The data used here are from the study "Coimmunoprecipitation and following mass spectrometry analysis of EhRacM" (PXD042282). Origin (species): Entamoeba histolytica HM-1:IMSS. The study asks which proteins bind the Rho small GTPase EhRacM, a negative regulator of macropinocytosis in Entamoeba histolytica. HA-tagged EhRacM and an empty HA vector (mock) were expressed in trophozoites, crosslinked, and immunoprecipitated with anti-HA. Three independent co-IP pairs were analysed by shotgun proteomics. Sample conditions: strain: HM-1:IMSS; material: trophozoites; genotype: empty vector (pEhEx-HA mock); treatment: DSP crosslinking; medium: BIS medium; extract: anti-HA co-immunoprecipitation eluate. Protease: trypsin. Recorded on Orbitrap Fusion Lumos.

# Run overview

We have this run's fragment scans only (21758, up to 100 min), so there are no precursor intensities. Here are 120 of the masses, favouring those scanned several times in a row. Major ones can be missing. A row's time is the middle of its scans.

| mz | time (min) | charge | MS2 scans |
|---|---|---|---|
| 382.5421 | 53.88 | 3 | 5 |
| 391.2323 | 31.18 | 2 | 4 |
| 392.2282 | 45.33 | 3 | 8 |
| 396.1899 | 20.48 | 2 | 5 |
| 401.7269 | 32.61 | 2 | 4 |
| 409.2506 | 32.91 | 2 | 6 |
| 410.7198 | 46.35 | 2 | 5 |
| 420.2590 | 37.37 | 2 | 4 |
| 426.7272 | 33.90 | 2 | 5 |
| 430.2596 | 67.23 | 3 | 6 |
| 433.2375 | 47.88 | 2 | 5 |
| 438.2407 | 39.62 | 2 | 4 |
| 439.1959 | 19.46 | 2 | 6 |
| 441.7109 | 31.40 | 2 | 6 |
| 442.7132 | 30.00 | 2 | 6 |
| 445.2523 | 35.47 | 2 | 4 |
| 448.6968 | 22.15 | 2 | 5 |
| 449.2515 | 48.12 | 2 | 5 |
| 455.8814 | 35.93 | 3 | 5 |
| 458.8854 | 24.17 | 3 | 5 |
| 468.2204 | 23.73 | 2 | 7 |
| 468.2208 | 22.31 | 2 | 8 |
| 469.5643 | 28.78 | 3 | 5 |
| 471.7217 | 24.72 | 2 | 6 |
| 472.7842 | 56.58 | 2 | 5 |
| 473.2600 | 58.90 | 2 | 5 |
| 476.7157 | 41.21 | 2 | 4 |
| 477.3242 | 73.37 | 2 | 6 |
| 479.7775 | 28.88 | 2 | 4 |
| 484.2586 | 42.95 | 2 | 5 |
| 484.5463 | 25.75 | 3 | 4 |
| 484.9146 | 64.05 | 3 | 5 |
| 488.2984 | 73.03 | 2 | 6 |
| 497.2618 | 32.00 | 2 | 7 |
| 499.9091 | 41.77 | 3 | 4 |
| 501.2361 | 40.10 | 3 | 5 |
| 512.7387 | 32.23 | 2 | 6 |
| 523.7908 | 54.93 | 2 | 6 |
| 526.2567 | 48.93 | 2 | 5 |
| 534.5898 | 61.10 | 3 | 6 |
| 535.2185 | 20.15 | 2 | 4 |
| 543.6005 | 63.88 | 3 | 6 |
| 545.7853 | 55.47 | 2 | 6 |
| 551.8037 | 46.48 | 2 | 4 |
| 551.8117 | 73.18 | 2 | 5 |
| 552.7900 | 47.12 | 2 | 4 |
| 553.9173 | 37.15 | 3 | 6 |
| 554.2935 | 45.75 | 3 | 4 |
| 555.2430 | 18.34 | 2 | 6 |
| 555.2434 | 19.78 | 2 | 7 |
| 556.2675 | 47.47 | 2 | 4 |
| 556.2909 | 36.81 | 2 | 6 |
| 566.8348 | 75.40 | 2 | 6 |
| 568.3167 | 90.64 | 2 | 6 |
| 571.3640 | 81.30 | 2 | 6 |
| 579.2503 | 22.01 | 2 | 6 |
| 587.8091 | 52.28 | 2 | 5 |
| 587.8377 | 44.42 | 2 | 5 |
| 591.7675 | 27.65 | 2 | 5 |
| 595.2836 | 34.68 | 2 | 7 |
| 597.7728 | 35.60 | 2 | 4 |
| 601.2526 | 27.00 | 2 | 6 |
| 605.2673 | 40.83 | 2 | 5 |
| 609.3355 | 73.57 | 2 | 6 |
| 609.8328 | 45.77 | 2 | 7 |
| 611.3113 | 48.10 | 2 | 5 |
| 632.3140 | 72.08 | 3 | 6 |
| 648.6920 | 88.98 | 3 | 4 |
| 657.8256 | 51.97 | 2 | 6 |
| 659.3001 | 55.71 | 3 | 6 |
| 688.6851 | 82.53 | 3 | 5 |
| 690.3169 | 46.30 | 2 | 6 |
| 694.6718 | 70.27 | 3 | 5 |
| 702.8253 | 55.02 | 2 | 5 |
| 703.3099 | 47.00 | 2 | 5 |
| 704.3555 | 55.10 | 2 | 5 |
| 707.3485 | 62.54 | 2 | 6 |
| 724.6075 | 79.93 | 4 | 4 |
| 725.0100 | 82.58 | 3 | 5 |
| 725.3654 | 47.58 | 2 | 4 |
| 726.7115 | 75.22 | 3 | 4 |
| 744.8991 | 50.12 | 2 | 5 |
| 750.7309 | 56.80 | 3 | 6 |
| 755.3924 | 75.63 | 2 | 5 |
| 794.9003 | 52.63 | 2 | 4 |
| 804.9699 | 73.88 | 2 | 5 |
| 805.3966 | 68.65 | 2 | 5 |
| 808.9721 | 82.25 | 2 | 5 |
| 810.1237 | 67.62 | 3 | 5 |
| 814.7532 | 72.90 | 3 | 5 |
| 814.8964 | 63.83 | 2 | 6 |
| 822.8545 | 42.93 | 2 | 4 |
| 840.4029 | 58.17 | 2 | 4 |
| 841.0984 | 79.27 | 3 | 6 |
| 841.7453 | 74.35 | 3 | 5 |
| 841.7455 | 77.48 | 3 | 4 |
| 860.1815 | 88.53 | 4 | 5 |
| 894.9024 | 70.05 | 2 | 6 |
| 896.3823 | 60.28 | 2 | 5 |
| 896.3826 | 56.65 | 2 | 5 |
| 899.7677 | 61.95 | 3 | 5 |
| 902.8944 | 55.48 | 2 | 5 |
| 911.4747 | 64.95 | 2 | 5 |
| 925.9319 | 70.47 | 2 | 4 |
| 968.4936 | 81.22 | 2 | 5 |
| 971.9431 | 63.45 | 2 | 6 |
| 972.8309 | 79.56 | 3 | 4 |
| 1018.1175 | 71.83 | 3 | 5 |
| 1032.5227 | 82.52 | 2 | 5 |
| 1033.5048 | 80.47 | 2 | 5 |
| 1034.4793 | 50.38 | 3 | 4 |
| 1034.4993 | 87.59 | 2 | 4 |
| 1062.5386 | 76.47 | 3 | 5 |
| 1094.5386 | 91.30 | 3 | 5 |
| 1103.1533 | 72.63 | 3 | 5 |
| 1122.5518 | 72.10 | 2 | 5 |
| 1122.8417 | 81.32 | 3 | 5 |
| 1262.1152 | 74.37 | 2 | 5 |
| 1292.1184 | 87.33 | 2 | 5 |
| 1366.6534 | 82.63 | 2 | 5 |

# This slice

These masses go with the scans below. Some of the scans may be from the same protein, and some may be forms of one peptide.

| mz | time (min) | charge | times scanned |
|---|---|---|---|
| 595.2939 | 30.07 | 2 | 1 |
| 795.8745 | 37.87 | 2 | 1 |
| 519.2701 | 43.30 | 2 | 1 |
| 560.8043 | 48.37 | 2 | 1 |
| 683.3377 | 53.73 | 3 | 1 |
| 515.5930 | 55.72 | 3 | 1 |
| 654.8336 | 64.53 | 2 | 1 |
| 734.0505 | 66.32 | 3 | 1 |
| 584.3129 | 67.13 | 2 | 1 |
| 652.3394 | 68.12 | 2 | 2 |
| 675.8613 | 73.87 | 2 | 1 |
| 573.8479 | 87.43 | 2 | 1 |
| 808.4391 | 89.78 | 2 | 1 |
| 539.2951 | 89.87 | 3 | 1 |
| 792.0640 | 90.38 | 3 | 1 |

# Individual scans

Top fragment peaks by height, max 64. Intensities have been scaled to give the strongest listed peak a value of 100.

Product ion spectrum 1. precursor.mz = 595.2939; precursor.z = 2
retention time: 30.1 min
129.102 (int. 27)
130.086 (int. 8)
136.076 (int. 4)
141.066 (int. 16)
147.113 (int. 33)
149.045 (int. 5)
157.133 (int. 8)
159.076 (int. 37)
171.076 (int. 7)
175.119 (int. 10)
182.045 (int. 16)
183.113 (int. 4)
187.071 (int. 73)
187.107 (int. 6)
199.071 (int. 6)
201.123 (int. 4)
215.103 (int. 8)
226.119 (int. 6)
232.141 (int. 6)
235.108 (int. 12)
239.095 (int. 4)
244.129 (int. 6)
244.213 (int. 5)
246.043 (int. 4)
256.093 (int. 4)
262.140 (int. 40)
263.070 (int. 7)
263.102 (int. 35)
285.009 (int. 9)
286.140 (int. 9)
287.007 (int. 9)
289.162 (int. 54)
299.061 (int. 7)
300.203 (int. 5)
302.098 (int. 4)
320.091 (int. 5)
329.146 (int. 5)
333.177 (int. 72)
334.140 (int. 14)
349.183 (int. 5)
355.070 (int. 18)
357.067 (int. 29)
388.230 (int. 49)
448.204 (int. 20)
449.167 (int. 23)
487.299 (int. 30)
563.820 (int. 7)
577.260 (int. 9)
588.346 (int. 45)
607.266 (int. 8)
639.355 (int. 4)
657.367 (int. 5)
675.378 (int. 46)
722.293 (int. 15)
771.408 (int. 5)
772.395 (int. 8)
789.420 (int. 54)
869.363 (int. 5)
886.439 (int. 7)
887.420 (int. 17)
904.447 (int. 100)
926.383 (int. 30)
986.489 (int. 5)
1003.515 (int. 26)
Peak assignments: a2 159.08, y1 175.12, TV-H2O internal 183.11, b2 187.07, VD-CO internal 187.11, TV internal 201.12, VD internal 215.10, y2 232.14, b3 286.14, y3 289.16, VDN internal 329.15, y4 388.23, y5 487.30, y6 588.35, y7-H2O 657.37, y7 675.38, y8-H2O 771.41, y8-NH3 772.40, y8 789.42, y9-H2O 886.44, y9-NH3 887.42, y9 904.45, y10-NH3 986.49, y10 1003.52
Peptide: GEVDNSTVVGGR - confident
Source protein: LIM zinc finger domain containing protein (EHI_194520, C4LZW4)

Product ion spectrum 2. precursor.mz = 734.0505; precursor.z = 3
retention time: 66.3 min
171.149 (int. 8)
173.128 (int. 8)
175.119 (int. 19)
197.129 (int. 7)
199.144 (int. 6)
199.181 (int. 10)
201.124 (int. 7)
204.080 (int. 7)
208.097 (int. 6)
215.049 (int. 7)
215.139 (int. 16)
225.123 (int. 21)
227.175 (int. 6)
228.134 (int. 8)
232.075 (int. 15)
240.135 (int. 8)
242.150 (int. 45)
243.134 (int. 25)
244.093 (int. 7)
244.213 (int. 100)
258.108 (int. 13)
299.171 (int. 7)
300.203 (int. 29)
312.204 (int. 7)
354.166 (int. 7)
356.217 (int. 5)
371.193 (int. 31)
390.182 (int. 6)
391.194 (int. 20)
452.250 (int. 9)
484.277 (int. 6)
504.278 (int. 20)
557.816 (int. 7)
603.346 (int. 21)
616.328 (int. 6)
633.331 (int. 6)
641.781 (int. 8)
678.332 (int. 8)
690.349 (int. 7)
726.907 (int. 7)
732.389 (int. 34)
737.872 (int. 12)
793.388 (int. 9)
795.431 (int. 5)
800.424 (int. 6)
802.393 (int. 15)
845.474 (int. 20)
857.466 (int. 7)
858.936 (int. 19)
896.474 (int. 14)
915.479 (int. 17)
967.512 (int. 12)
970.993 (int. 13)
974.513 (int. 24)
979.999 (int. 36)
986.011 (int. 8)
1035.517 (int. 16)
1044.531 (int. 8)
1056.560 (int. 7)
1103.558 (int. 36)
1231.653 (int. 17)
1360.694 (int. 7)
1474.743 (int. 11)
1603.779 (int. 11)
Peak assignments: IS-CO internal 173.13, y1 175.12, LI-CO internal 199.18, IS internal 201.12, EL-CO internal 215.14, b2-NH3 225.12, LI internal 227.18, b2 242.15, EL internal 243.13, EN internal 244.09, QE internal 258.11, b3-NH3 354.17, ELI internal 356.22, b3 371.19, y3 391.19, b4 484.28, y4 504.28, y5 603.35, y10++ 616.33, b11++ 678.33, y6 732.39, y12++ 737.87, y13-H2O++ 793.39, y13++ 802.39, y7 845.47, y14++ 858.94, b15-H2O++ 896.47, y15++ 915.48, y16-H2O++ 970.99, y8 974.51, y16++ 980.00, y17-NH3++ 1035.52, y9 1103.56, y10 1231.65, y11 1360.69, y12 1474.74, y13 1603.78
Peptide: IQELIENEKEEIEVISER - confident
Source protein: Uncharacterized protein (EHI_053160, C4M3D3)

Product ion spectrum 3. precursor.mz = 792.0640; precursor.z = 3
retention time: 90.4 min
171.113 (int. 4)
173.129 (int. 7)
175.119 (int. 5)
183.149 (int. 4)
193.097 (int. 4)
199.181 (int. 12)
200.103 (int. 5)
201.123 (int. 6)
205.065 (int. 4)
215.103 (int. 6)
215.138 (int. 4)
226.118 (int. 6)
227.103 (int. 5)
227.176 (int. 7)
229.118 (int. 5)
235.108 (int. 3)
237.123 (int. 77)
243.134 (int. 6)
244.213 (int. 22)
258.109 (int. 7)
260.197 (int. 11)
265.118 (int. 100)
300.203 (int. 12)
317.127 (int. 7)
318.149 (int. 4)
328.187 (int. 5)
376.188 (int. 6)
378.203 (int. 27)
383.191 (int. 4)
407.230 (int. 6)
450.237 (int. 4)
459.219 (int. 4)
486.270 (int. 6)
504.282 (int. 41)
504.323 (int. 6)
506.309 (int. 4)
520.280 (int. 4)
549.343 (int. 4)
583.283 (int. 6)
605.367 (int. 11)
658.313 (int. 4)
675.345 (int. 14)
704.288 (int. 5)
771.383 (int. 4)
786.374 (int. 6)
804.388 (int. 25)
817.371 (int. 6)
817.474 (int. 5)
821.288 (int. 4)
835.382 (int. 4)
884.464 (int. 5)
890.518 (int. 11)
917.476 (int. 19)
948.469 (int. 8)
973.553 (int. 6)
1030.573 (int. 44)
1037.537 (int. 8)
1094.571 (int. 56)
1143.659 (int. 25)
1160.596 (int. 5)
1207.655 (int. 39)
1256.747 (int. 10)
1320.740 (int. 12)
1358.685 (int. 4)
Peak assignments: b2 215.10, VGC(+57.02) internal 317.13, b3 328.19, y3 407.23, y8-H2O++ 450.24, y4-H2O 486.27, y4 504.28, b5-H2O 583.28, y6-NH3 658.31, y6 675.35, y7 804.39, y8 917.48, y12 1358.69
Peptide: VDIWSVGC(+57.02)VAQELIEGNPPYK - fairly confident
Source protein: Serine/threonine-protein kinase, putative (EHI_101250, C4M8B6)
Probable second peptide in the scan: TYILGM(+15.99)VWTMILK, 2+, precursor 792.93. Ions: y2 260.20, b2 265.12, b3 378.20, y4 504.32, y5 605.37, y7 890.52, y9 1094.57, y10 1207.66, y11 1320.74

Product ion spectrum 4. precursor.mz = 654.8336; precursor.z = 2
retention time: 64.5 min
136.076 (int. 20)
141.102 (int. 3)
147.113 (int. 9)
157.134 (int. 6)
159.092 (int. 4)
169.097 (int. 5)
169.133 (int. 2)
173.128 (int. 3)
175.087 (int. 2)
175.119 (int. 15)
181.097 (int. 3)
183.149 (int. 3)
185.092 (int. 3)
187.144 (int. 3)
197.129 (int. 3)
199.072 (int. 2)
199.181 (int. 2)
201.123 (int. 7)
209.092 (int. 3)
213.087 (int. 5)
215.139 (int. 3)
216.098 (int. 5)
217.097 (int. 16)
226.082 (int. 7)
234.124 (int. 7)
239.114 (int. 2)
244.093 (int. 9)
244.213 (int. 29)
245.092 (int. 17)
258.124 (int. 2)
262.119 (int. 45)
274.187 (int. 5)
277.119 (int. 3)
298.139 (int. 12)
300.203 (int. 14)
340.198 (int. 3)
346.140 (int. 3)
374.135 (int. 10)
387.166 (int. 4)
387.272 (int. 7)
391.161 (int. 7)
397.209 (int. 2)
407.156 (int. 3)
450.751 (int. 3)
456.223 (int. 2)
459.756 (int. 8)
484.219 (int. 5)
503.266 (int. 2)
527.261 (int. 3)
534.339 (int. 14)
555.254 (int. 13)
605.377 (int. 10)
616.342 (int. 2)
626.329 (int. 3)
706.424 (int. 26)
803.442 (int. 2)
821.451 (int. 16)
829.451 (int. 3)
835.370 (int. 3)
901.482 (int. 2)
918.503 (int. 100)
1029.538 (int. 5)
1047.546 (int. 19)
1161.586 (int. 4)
Peak assignments: y1 175.12, PD-CO internal 185.09, PD internal 213.09, NE-CO internal 216.10, NE-H2O internal 226.08, a2 234.12, NE internal 244.09, b2-NH3 245.09, b2 262.12, y2 274.19, b3-NH3 374.14, y3 387.27, b3 391.16, y8-H2O++ 450.75, y8++ 459.76, y4 534.34, y5 605.38, y6 706.42, y7-H2O 803.44, y7 821.45, y8-NH3 901.48, y8 918.50, y9-H2O 1029.54, y9 1047.55, y10 1161.59
Peptide: FNEPDTAFLVR - confident
Source protein: Serine/threonine-protein kinase, putative (EHI_101250, C4M8B6)

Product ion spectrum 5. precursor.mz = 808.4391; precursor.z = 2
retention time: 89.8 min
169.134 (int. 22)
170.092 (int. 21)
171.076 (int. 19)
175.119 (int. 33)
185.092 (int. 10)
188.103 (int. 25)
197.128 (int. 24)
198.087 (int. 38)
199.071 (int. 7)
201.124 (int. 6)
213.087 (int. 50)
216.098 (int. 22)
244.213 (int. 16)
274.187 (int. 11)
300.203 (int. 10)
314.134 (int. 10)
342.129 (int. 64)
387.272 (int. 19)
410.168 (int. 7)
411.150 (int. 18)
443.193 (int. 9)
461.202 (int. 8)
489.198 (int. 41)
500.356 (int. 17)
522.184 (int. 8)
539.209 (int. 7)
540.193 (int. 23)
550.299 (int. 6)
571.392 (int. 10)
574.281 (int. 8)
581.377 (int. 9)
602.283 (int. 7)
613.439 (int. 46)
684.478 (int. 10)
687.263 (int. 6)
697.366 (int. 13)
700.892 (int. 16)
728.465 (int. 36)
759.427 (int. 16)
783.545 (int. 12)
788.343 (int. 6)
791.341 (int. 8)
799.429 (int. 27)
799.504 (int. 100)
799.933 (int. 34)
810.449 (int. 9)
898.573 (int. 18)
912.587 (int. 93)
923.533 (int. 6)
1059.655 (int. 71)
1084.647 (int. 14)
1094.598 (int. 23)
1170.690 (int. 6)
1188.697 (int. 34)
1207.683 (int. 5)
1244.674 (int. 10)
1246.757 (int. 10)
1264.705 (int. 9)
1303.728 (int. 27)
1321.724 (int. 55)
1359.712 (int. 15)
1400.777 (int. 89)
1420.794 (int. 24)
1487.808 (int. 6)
Peak assignments: y1 175.12, SP internal 185.09, a2 188.10, b2-H2O 198.09, b2-NH3 199.07, PD internal 213.09, b2 216.10, y2 274.19, PDE internal 342.13, y3 387.27, b4-H2O 410.17, b4-NH3 411.15, PDEF internal 489.20, y4 500.36, b5-H2O 539.21, b5-NH3 540.19, PDEFI internal 602.28, y5 613.44, b6-NH3 687.26, y12++ 700.89, y6 728.47, p-H2O++ 799.43, y7 799.50, p-H2O++ M+1 799.93, y8 912.59, y9 1059.66, y10-H2O 1170.69, y10 1188.70, y11 1303.73, y12 1400.78, y13 1487.81
Peptide: QSPDEFIADILLVR - confident
Source protein: GPI transamidase component PIG-T (EHI_001830, C4M5J7)

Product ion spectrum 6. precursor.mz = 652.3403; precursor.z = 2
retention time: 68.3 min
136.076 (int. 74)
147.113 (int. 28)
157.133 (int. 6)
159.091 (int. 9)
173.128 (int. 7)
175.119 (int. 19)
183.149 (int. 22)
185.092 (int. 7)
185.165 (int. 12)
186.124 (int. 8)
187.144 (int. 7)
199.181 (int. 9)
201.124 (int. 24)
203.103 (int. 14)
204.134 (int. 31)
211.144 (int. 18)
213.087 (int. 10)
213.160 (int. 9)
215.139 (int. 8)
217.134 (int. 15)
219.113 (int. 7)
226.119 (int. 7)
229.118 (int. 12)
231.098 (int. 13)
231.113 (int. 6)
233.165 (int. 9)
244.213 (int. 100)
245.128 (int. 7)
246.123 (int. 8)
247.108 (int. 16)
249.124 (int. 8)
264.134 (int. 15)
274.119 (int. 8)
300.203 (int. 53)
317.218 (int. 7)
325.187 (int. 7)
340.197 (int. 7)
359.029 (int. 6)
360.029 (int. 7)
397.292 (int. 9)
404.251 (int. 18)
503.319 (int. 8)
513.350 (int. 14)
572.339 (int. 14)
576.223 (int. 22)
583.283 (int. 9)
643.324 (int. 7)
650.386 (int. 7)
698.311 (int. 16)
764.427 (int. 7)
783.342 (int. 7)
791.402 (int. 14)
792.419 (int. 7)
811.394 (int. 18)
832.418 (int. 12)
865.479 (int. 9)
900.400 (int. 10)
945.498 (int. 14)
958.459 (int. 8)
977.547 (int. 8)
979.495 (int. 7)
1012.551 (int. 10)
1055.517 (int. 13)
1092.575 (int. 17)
Peak assignments: imm. Y 136.08, y1 147.11, y2-H2O 186.12, y2 204.13, a2 264.13, b2-H2O 274.12, y3 317.22, y4 404.25, y5 503.32, y6 650.39, y7 764.43, b6-H2O 783.34, y8 865.48, y9 1012.55
Peptide: QYFTNFVSIGK - confident
Source protein: Serine/threonine-protein kinase, putative (EHI_101250, C4M8B6)

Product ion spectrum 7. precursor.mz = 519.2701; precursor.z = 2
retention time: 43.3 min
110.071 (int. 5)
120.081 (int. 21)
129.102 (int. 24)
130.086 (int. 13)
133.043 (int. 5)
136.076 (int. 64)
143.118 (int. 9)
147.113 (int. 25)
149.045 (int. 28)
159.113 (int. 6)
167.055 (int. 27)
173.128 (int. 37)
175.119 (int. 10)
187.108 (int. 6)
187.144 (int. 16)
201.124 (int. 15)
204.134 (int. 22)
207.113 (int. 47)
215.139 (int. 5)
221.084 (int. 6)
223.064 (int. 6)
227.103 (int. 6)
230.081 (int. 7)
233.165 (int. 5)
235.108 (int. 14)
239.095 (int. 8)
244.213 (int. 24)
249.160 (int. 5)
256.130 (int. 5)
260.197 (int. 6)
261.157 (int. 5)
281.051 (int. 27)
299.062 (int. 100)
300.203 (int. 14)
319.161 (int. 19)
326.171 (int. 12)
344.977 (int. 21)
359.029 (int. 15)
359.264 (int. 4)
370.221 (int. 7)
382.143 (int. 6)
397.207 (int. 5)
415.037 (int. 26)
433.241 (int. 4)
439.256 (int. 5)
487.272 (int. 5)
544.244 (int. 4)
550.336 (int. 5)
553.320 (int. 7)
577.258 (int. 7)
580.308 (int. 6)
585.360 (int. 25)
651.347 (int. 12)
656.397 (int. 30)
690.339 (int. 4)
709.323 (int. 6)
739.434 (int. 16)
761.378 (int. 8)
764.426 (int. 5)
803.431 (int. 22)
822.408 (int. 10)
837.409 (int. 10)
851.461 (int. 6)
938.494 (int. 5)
Peak assignments: y1-H2O 129.10, y1-NH3 130.09, imm. Y 136.08, y1 147.11, a2 207.11, b2 235.11, y2 260.20, PEV internal 326.17, y3 359.26, b3 382.14, APEV internal 397.21, PEVI internal 439.26, p-CH4SO++ 487.27, y5 585.36, y6 656.40, y7-CH4SO 739.43, y7 803.43
Peptide: AYM(+15.99)APEVIK - confident
Source protein: Serine/threonine-protein kinase, putative (EHI_101250, C4M8B6)

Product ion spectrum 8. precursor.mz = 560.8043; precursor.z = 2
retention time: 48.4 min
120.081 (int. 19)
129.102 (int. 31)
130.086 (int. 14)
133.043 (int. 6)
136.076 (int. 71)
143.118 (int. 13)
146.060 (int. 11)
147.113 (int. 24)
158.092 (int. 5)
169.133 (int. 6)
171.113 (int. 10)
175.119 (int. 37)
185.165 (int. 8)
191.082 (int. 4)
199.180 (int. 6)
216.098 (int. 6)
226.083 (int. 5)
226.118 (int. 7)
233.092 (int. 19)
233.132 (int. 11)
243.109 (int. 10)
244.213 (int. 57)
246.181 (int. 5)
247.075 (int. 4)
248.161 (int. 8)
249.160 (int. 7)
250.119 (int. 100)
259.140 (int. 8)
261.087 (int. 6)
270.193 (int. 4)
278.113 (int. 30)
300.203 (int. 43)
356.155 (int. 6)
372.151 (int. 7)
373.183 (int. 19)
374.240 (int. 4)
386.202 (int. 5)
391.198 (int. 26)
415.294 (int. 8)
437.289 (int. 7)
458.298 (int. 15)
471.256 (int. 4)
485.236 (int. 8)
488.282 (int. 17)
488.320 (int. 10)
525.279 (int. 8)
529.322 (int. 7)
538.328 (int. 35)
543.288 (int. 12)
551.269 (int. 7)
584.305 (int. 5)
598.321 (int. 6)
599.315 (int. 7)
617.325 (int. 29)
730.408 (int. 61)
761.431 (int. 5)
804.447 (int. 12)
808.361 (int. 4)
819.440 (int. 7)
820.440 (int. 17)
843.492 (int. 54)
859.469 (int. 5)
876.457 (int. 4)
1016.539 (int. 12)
Peak assignments: y1-H2O 129.10, y1-NH3 130.09, imm. Y 136.08, y1 147.11, NQ internal 243.11, y2 246.18, a2 250.12, b2-NH3 261.09, b2 278.11, ENQ internal 372.15, b3-H2O 373.18, y3 374.24, b3 391.20, y4-NH3 471.26, LENQ internal 485.24, y4 488.28, y5-H2O 599.32, y5 617.33, y6 730.41, y7 843.49
Peptide: NYLLENQVK - confident
Source protein: GPI transamidase component PIG-T (EHI_001830, C4M5J7)

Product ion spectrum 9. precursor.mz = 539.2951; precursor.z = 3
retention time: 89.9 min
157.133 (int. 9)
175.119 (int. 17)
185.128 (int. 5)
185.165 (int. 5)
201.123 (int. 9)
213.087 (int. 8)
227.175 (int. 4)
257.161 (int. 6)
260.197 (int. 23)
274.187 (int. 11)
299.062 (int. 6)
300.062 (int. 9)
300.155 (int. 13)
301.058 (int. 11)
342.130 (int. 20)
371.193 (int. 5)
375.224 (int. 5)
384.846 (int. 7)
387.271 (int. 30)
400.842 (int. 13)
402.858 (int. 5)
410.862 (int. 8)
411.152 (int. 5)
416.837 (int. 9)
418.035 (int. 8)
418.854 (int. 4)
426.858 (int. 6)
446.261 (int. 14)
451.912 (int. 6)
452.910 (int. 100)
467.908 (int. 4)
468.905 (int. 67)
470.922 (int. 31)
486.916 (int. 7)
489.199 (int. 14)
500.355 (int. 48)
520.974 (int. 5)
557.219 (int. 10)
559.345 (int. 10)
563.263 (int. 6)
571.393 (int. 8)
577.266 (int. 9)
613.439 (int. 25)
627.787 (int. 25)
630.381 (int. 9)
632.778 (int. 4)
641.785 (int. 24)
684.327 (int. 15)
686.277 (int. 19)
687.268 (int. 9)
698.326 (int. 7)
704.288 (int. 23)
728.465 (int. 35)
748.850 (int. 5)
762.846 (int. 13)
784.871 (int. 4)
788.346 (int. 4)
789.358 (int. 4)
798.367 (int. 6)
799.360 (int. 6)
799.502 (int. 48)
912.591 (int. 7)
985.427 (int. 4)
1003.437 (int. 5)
The same neutral mass as scan 5, at another charge and at about the same time. Recurring here: scan 5's y1, y2, y3, y4, y5, y6, y7 and y8.
Peak assignments: y1 175.12, y2-NH3 257.16, y2 274.19, IAD internal 300.16, PDE internal 342.13, y3 387.27, b4-NH3 411.15, PDEF internal 489.20, y4 500.36, b5 557.22, y5 613.44, b6-H2O 686.28, b6-NH3 687.27, b6 704.29, y6 728.47, b7-H2O 799.36, y7 799.50, y8 912.59, b9-H2O 985.43, b9 1003.44
Peptide: QSPDEFIADILLVR - confident
Source protein: GPI transamidase component PIG-T (EHI_001830, C4M5J7)

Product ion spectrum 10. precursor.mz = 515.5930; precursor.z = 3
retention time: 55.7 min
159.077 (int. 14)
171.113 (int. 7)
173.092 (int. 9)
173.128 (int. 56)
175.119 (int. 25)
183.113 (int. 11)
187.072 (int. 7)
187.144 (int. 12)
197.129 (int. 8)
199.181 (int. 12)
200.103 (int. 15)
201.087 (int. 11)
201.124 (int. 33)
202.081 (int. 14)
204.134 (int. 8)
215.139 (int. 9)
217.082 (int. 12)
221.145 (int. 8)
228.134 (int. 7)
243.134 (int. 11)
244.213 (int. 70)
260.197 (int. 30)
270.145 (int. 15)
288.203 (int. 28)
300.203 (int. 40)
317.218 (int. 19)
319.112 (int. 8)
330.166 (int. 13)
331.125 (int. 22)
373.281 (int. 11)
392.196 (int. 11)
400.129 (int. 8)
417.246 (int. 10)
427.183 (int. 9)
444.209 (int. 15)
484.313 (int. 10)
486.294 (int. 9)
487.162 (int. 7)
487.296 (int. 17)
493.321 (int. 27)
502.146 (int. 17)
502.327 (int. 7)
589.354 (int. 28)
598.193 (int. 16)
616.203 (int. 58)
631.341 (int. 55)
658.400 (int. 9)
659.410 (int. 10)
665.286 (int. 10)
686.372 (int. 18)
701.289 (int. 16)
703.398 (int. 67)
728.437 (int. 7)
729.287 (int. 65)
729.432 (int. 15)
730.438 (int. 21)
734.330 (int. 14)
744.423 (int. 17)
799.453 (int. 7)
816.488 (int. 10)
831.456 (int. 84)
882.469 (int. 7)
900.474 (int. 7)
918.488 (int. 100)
Peak assignments: y3++ 187.14, y2 260.20, SEL internal 330.17, NSE internal 331.13, y3 373.28, b3 400.13, LNSE internal 444.21, y4-H2O 484.31, b4 487.16, y4 502.33, y5 589.35, b5-H2O 598.19, b5 616.20, b6-CH4SO 665.29, y6-NH3 686.37, a6 701.29, y6 703.40, b6 729.29, y7-NH3 799.45, y7 816.49
Peptide: M(+15.99)DHSELLNSEILK - confident
Source protein: GPI transamidase component PIG-T (EHI_001830, C4M5J7)
Probable second peptide in the scan: ISSLDVELR, 2+, precursor 516.29. Ions: y1 175.12, b2 201.12, y2 288.20, y3 417.25, y5 631.34, y6 744.42, y7 831.46, y8 918.49

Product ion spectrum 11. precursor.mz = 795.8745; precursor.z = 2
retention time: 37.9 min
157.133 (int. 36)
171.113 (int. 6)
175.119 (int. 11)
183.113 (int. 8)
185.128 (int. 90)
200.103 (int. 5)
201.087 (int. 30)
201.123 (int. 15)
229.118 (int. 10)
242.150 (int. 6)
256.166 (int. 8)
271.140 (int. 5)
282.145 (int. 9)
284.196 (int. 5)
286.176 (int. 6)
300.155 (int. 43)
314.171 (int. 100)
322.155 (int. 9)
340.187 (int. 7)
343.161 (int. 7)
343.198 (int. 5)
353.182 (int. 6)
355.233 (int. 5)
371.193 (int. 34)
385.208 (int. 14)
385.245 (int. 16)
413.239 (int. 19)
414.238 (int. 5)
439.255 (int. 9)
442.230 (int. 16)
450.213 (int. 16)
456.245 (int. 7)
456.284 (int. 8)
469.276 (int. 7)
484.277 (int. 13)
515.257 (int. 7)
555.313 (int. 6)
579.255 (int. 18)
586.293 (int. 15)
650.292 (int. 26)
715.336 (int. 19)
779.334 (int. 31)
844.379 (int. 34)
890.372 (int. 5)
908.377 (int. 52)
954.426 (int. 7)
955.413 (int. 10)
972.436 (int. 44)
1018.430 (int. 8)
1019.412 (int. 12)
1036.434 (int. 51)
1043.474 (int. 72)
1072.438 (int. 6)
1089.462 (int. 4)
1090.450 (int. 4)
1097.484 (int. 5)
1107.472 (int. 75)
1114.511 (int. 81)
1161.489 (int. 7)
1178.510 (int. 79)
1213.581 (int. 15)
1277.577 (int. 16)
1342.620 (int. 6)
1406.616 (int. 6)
Peak assignments: a2 157.13, VA internal 171.11, y1 175.12, b2 185.13, AQ internal 200.10, AE internal 201.09, EV-CO internal 201.12, EV internal 229.12, VAA internal 242.15, AAQ internal 271.14, AEV-H2O internal 282.15, a3 286.18, AEV internal 300.16, b3 314.17, y2 322.16, AEVA internal 371.19, a4 385.25, b4 413.24, y3 450.21, a5 456.28, b5 484.28, y4-CH4SO 515.26, b6 555.31, y4 579.26, y5-CH4SO 586.29, y5 650.29, y6-CH4SO 715.34, y6 779.33, y7-CH4SO 844.38, y7-H2O 890.37, y7 908.38, y8-CH4SO 972.44, y8-H2O 1018.43, y8-NH3 1019.41, y8 1036.43, y9-CH4SO 1043.47, y9-H2O 1089.46, y9-NH3 1090.45, y9 1107.47, y10-CH4SO 1114.51, y10-NH3 1161.49, y10 1178.51, y11-CH4SO 1213.58, y11 1277.58, y12-CH4SO 1342.62, y12 1406.62
Peptide: IAEVAAQEEAEQM(+15.99)R - confident
Source protein: LIM zinc finger domain containing protein (EHI_194520, C4LZW4)

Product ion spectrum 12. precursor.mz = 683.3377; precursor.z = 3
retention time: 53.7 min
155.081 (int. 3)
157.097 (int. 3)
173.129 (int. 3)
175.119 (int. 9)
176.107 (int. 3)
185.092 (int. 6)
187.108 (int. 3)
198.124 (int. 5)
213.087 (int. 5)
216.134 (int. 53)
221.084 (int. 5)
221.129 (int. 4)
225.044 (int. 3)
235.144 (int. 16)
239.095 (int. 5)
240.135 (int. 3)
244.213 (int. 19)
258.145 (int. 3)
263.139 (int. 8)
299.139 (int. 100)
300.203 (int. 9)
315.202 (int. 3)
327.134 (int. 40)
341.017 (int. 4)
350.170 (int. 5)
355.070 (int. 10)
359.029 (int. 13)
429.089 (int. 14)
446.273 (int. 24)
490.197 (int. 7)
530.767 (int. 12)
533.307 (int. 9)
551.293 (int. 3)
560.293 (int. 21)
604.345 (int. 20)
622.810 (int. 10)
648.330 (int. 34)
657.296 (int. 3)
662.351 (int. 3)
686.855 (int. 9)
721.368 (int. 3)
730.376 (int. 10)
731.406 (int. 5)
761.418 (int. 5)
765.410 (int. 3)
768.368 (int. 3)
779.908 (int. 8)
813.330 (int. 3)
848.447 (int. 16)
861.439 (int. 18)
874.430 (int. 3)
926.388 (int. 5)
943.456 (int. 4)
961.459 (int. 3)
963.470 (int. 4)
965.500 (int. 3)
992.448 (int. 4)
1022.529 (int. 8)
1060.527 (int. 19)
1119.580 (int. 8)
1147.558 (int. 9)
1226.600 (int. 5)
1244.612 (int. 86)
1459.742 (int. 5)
Peak assignments: PS-CO internal 157.10, y1 175.12, PS internal 185.09, VS internal 187.11, SK-H2O internal 198.12, PD internal 213.09, SK internal 216.13, YV-CO internal 235.14, YV internal 263.14, a2 299.14, VSK internal 315.20, b2 327.13, YVS internal 350.17, y4 446.27, b3 490.20, y10++ 530.77, y12++ 622.81, y6 648.33, y13++ 686.86, y14-H2O++ 721.37, y14++ 730.38, y7 761.42, y15++ 779.91, y8 848.45, y16++ 861.44, y9 963.47, y10 1060.53, y11 1147.56, y12-H2O 1226.60, y12 1244.61, y14 1459.74
Peptide: YYYVSKPSPDSISDGTLR - confident
Source protein: GPI transamidase component PIG-T (EHI_001830, C4M5J7)

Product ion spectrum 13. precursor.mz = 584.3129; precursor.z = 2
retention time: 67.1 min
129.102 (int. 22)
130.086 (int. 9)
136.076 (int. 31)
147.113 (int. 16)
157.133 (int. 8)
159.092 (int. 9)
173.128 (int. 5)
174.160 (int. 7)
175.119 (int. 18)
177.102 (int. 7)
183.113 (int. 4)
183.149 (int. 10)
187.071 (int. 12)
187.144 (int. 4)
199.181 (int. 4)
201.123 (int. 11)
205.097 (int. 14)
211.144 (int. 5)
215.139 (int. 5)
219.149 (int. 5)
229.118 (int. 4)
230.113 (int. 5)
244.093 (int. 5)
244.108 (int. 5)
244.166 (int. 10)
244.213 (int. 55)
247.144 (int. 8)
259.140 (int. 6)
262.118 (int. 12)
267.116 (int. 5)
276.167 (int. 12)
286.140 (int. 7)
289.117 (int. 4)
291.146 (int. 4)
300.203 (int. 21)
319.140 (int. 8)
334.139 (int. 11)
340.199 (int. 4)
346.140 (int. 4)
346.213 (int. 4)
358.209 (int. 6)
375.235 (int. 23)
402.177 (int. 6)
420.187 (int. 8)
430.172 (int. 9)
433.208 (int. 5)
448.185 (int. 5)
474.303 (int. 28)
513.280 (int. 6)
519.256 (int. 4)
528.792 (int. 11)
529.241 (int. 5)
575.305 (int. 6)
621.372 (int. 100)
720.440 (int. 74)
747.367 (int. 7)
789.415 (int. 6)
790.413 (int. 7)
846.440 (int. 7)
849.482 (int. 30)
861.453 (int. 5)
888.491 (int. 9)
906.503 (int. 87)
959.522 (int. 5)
Peak assignments: VT-CO internal 173.13, y1 175.12, GF-CO internal 177.10, VT-H2O internal 183.11, GE internal 187.07, VT internal 201.12, GF internal 205.10, VF-CO internal 219.15, EV internal 229.12, b3-H2O 244.11, VF internal 247.14, y2-NH3 259.14, b3 262.12, y2 276.17, GEV internal 286.14, a4 291.15, b4 319.14, FGE internal 334.14, VFV internal 346.21, y3-NH3 358.21, y3 375.24, a5 420.19, b5-H2O 430.17, FGEV internal 433.21, b5 448.19, y4 474.30, b6-H2O 529.24, p-H2O++ 575.31, y5 621.37, y6 720.44, y7 849.48, y8-H2O 888.49, y8 906.50
Peptide: GGFGEVFVVTR - confident
Source protein: Serine/threonine-protein kinase, putative (EHI_101250, C4M8B6)

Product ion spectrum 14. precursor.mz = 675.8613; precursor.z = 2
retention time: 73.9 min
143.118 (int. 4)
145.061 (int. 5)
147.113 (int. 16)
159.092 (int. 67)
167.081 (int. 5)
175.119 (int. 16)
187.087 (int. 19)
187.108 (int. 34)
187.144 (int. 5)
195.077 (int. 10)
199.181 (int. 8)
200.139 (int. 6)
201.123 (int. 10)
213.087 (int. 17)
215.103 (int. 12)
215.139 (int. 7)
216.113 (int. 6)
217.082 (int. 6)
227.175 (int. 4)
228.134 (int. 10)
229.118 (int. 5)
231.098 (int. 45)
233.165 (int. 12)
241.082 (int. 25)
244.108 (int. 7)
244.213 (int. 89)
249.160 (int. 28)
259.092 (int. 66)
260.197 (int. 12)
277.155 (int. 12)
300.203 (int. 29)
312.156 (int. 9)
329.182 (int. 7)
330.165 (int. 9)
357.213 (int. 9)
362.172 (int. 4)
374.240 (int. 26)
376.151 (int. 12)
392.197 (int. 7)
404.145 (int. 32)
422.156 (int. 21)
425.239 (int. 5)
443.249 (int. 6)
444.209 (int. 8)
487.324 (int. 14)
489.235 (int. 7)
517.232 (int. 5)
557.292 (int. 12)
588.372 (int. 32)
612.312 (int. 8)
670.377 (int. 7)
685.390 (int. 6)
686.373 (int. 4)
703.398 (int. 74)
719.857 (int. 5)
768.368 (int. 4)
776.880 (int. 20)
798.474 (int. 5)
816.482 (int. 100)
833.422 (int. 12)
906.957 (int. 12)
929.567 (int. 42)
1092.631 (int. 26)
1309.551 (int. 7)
Peak assignments: y1 147.11, TL-CO internal 187.14, LL-CO internal 199.18, LN-CO internal 200.14, LD-CO internal 201.12, TL internal 215.14, DT internal 217.08, LL internal 227.18, LN internal 228.13, LD internal 229.12, a2 231.10, b2-H2O 241.08, YL-CO internal 249.16, b2 259.09, y2 260.20, YL internal 277.16, LDT-H2O internal 312.16, TLN internal 329.18, LDT internal 330.17, y3-NH3 357.21, y3 374.24, b3-H2O 404.15, b3 422.16, LLDT internal 443.25, DTLN internal 444.21, y4 487.32, b4-H2O 517.23, y5 588.37, y6-H2O 685.39, y6-NH3 686.37, y6 703.40, y7-H2O 798.47, y7 816.48, y8 929.57, y9 1092.63
Peptide: EEYLLDTLNLK - confident
Source protein: Serine/threonine-protein kinase, putative (EHI_101250, C4M8B6)

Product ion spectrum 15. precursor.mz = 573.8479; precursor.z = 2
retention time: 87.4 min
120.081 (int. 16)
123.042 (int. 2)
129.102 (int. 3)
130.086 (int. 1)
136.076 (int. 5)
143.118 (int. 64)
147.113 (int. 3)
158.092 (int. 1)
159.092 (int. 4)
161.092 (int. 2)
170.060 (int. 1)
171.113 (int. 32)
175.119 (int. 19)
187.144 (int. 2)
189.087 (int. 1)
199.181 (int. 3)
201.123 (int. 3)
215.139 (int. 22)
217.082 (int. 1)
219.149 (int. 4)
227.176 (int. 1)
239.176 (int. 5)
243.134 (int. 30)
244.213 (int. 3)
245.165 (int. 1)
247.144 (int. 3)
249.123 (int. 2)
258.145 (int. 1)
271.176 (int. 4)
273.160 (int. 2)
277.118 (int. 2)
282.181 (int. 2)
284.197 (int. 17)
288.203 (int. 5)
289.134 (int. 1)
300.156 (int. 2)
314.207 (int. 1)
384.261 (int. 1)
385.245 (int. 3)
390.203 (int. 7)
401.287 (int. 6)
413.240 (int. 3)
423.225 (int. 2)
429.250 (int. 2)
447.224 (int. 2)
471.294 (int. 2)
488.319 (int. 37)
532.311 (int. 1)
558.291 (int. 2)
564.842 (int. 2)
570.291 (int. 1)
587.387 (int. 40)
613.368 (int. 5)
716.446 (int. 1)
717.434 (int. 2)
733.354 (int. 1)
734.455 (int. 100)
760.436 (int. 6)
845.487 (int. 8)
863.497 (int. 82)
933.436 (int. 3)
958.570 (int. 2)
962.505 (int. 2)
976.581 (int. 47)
Peak assignments: imm. F 120.08, a2 143.12, y1-NH3 158.09, b2 171.11, y1 175.12, IL-CO internal 199.18, SL internal 201.12, LE-CO internal 215.14, FV-CO internal 219.15, IL internal 227.18, LE internal 243.13, FV internal 247.14, EF-CO internal 249.12, y2-NH3 271.18, EF internal 277.12, b3 284.20, y2 288.20, SLI internal 314.21, y3-NH3 384.26, a4 385.25, LEF internal 390.20, y3 401.29, b4 413.24, y4-NH3 471.29, y4 488.32, p-H2O++ 564.84, y5 587.39, y6-H2O 716.45, y6-NH3 717.43, y6 734.46, y7-H2O 845.49, y7 863.50, y8-H2O 958.57, y8 976.58
Peptide: GILEFVSLIR - confident
Source protein: Serine/threonine-protein kinase, putative (EHI_101250, C4M8B6)

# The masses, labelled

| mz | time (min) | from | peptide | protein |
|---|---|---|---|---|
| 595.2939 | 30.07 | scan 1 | GEVDNSTVVGGR | LIM zinc finger domain containing protein (C4LZW4) |
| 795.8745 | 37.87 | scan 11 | IAEVAAQEEAEQM(+15.99)R | LIM zinc finger domain containing protein (C4LZW4) |
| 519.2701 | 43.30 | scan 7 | AYM(+15.99)APEVIK | Serine/threonine-protein kinase, putative (C4M8B6) |
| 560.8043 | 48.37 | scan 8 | NYLLENQVK | GPI transamidase component PIG-T (C4M5J7) |
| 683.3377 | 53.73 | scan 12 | YYYVSKPSPDSISDGTLR | GPI transamidase component PIG-T (C4M5J7) |
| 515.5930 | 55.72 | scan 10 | M(+15.99)DHSELLNSEILK | GPI transamidase component PIG-T (C4M5J7) |
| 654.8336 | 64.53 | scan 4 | FNEPDTAFLVR | Serine/threonine-protein kinase, putative (C4M8B6) |
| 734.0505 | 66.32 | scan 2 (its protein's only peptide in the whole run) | IQELIENEKEEIEVISER | Uncharacterized protein (C4M3D3) (rests on one peptide) |
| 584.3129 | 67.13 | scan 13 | GGFGEVFVVTR | Serine/threonine-protein kinase, putative (C4M8B6) |
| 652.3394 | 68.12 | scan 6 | QYFTNFVSIGK | Serine/threonine-protein kinase, putative (C4M8B6) |
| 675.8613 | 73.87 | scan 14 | EEYLLDTLNLK | Serine/threonine-protein kinase, putative (C4M8B6) |
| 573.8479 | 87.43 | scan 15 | GILEFVSLIR | Serine/threonine-protein kinase, putative (C4M8B6) |
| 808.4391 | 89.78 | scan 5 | QSPDEFIADILLVR | GPI transamidase component PIG-T (C4M5J7) |
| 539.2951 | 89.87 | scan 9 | QSPDEFIADILLVR | GPI transamidase component PIG-T (C4M5J7) |
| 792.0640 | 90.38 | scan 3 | VDIWSVGC(+57.02)VAQELIEGNPPYK | Serine/threonine-protein kinase, putative (C4M8B6) |

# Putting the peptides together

- Scans 1 and 11: 2 peptides of LIM zinc finger domain containing protein (EHI_194520, C4LZW4). These scans cover residues 86-111 of its 148 residues.
- Scans 3, 4, 6, 7, 13, 14 and 15: 7 peptides of Serine/threonine-protein kinase, putative (EHI_101250, C4M8B6). These scans cover residues 132-142, 196-205, 335-356, 429-439, 494-502 and 510-530 of its 593 residues.
- Scans 5, 8, 9, 10 and 12: 4 peptides of GPI transamidase component PIG-T (EHI_001830, C4M5J7). These scans cover residues 94-106, 116-129, 196-213 and 364-372 of its 420 residues.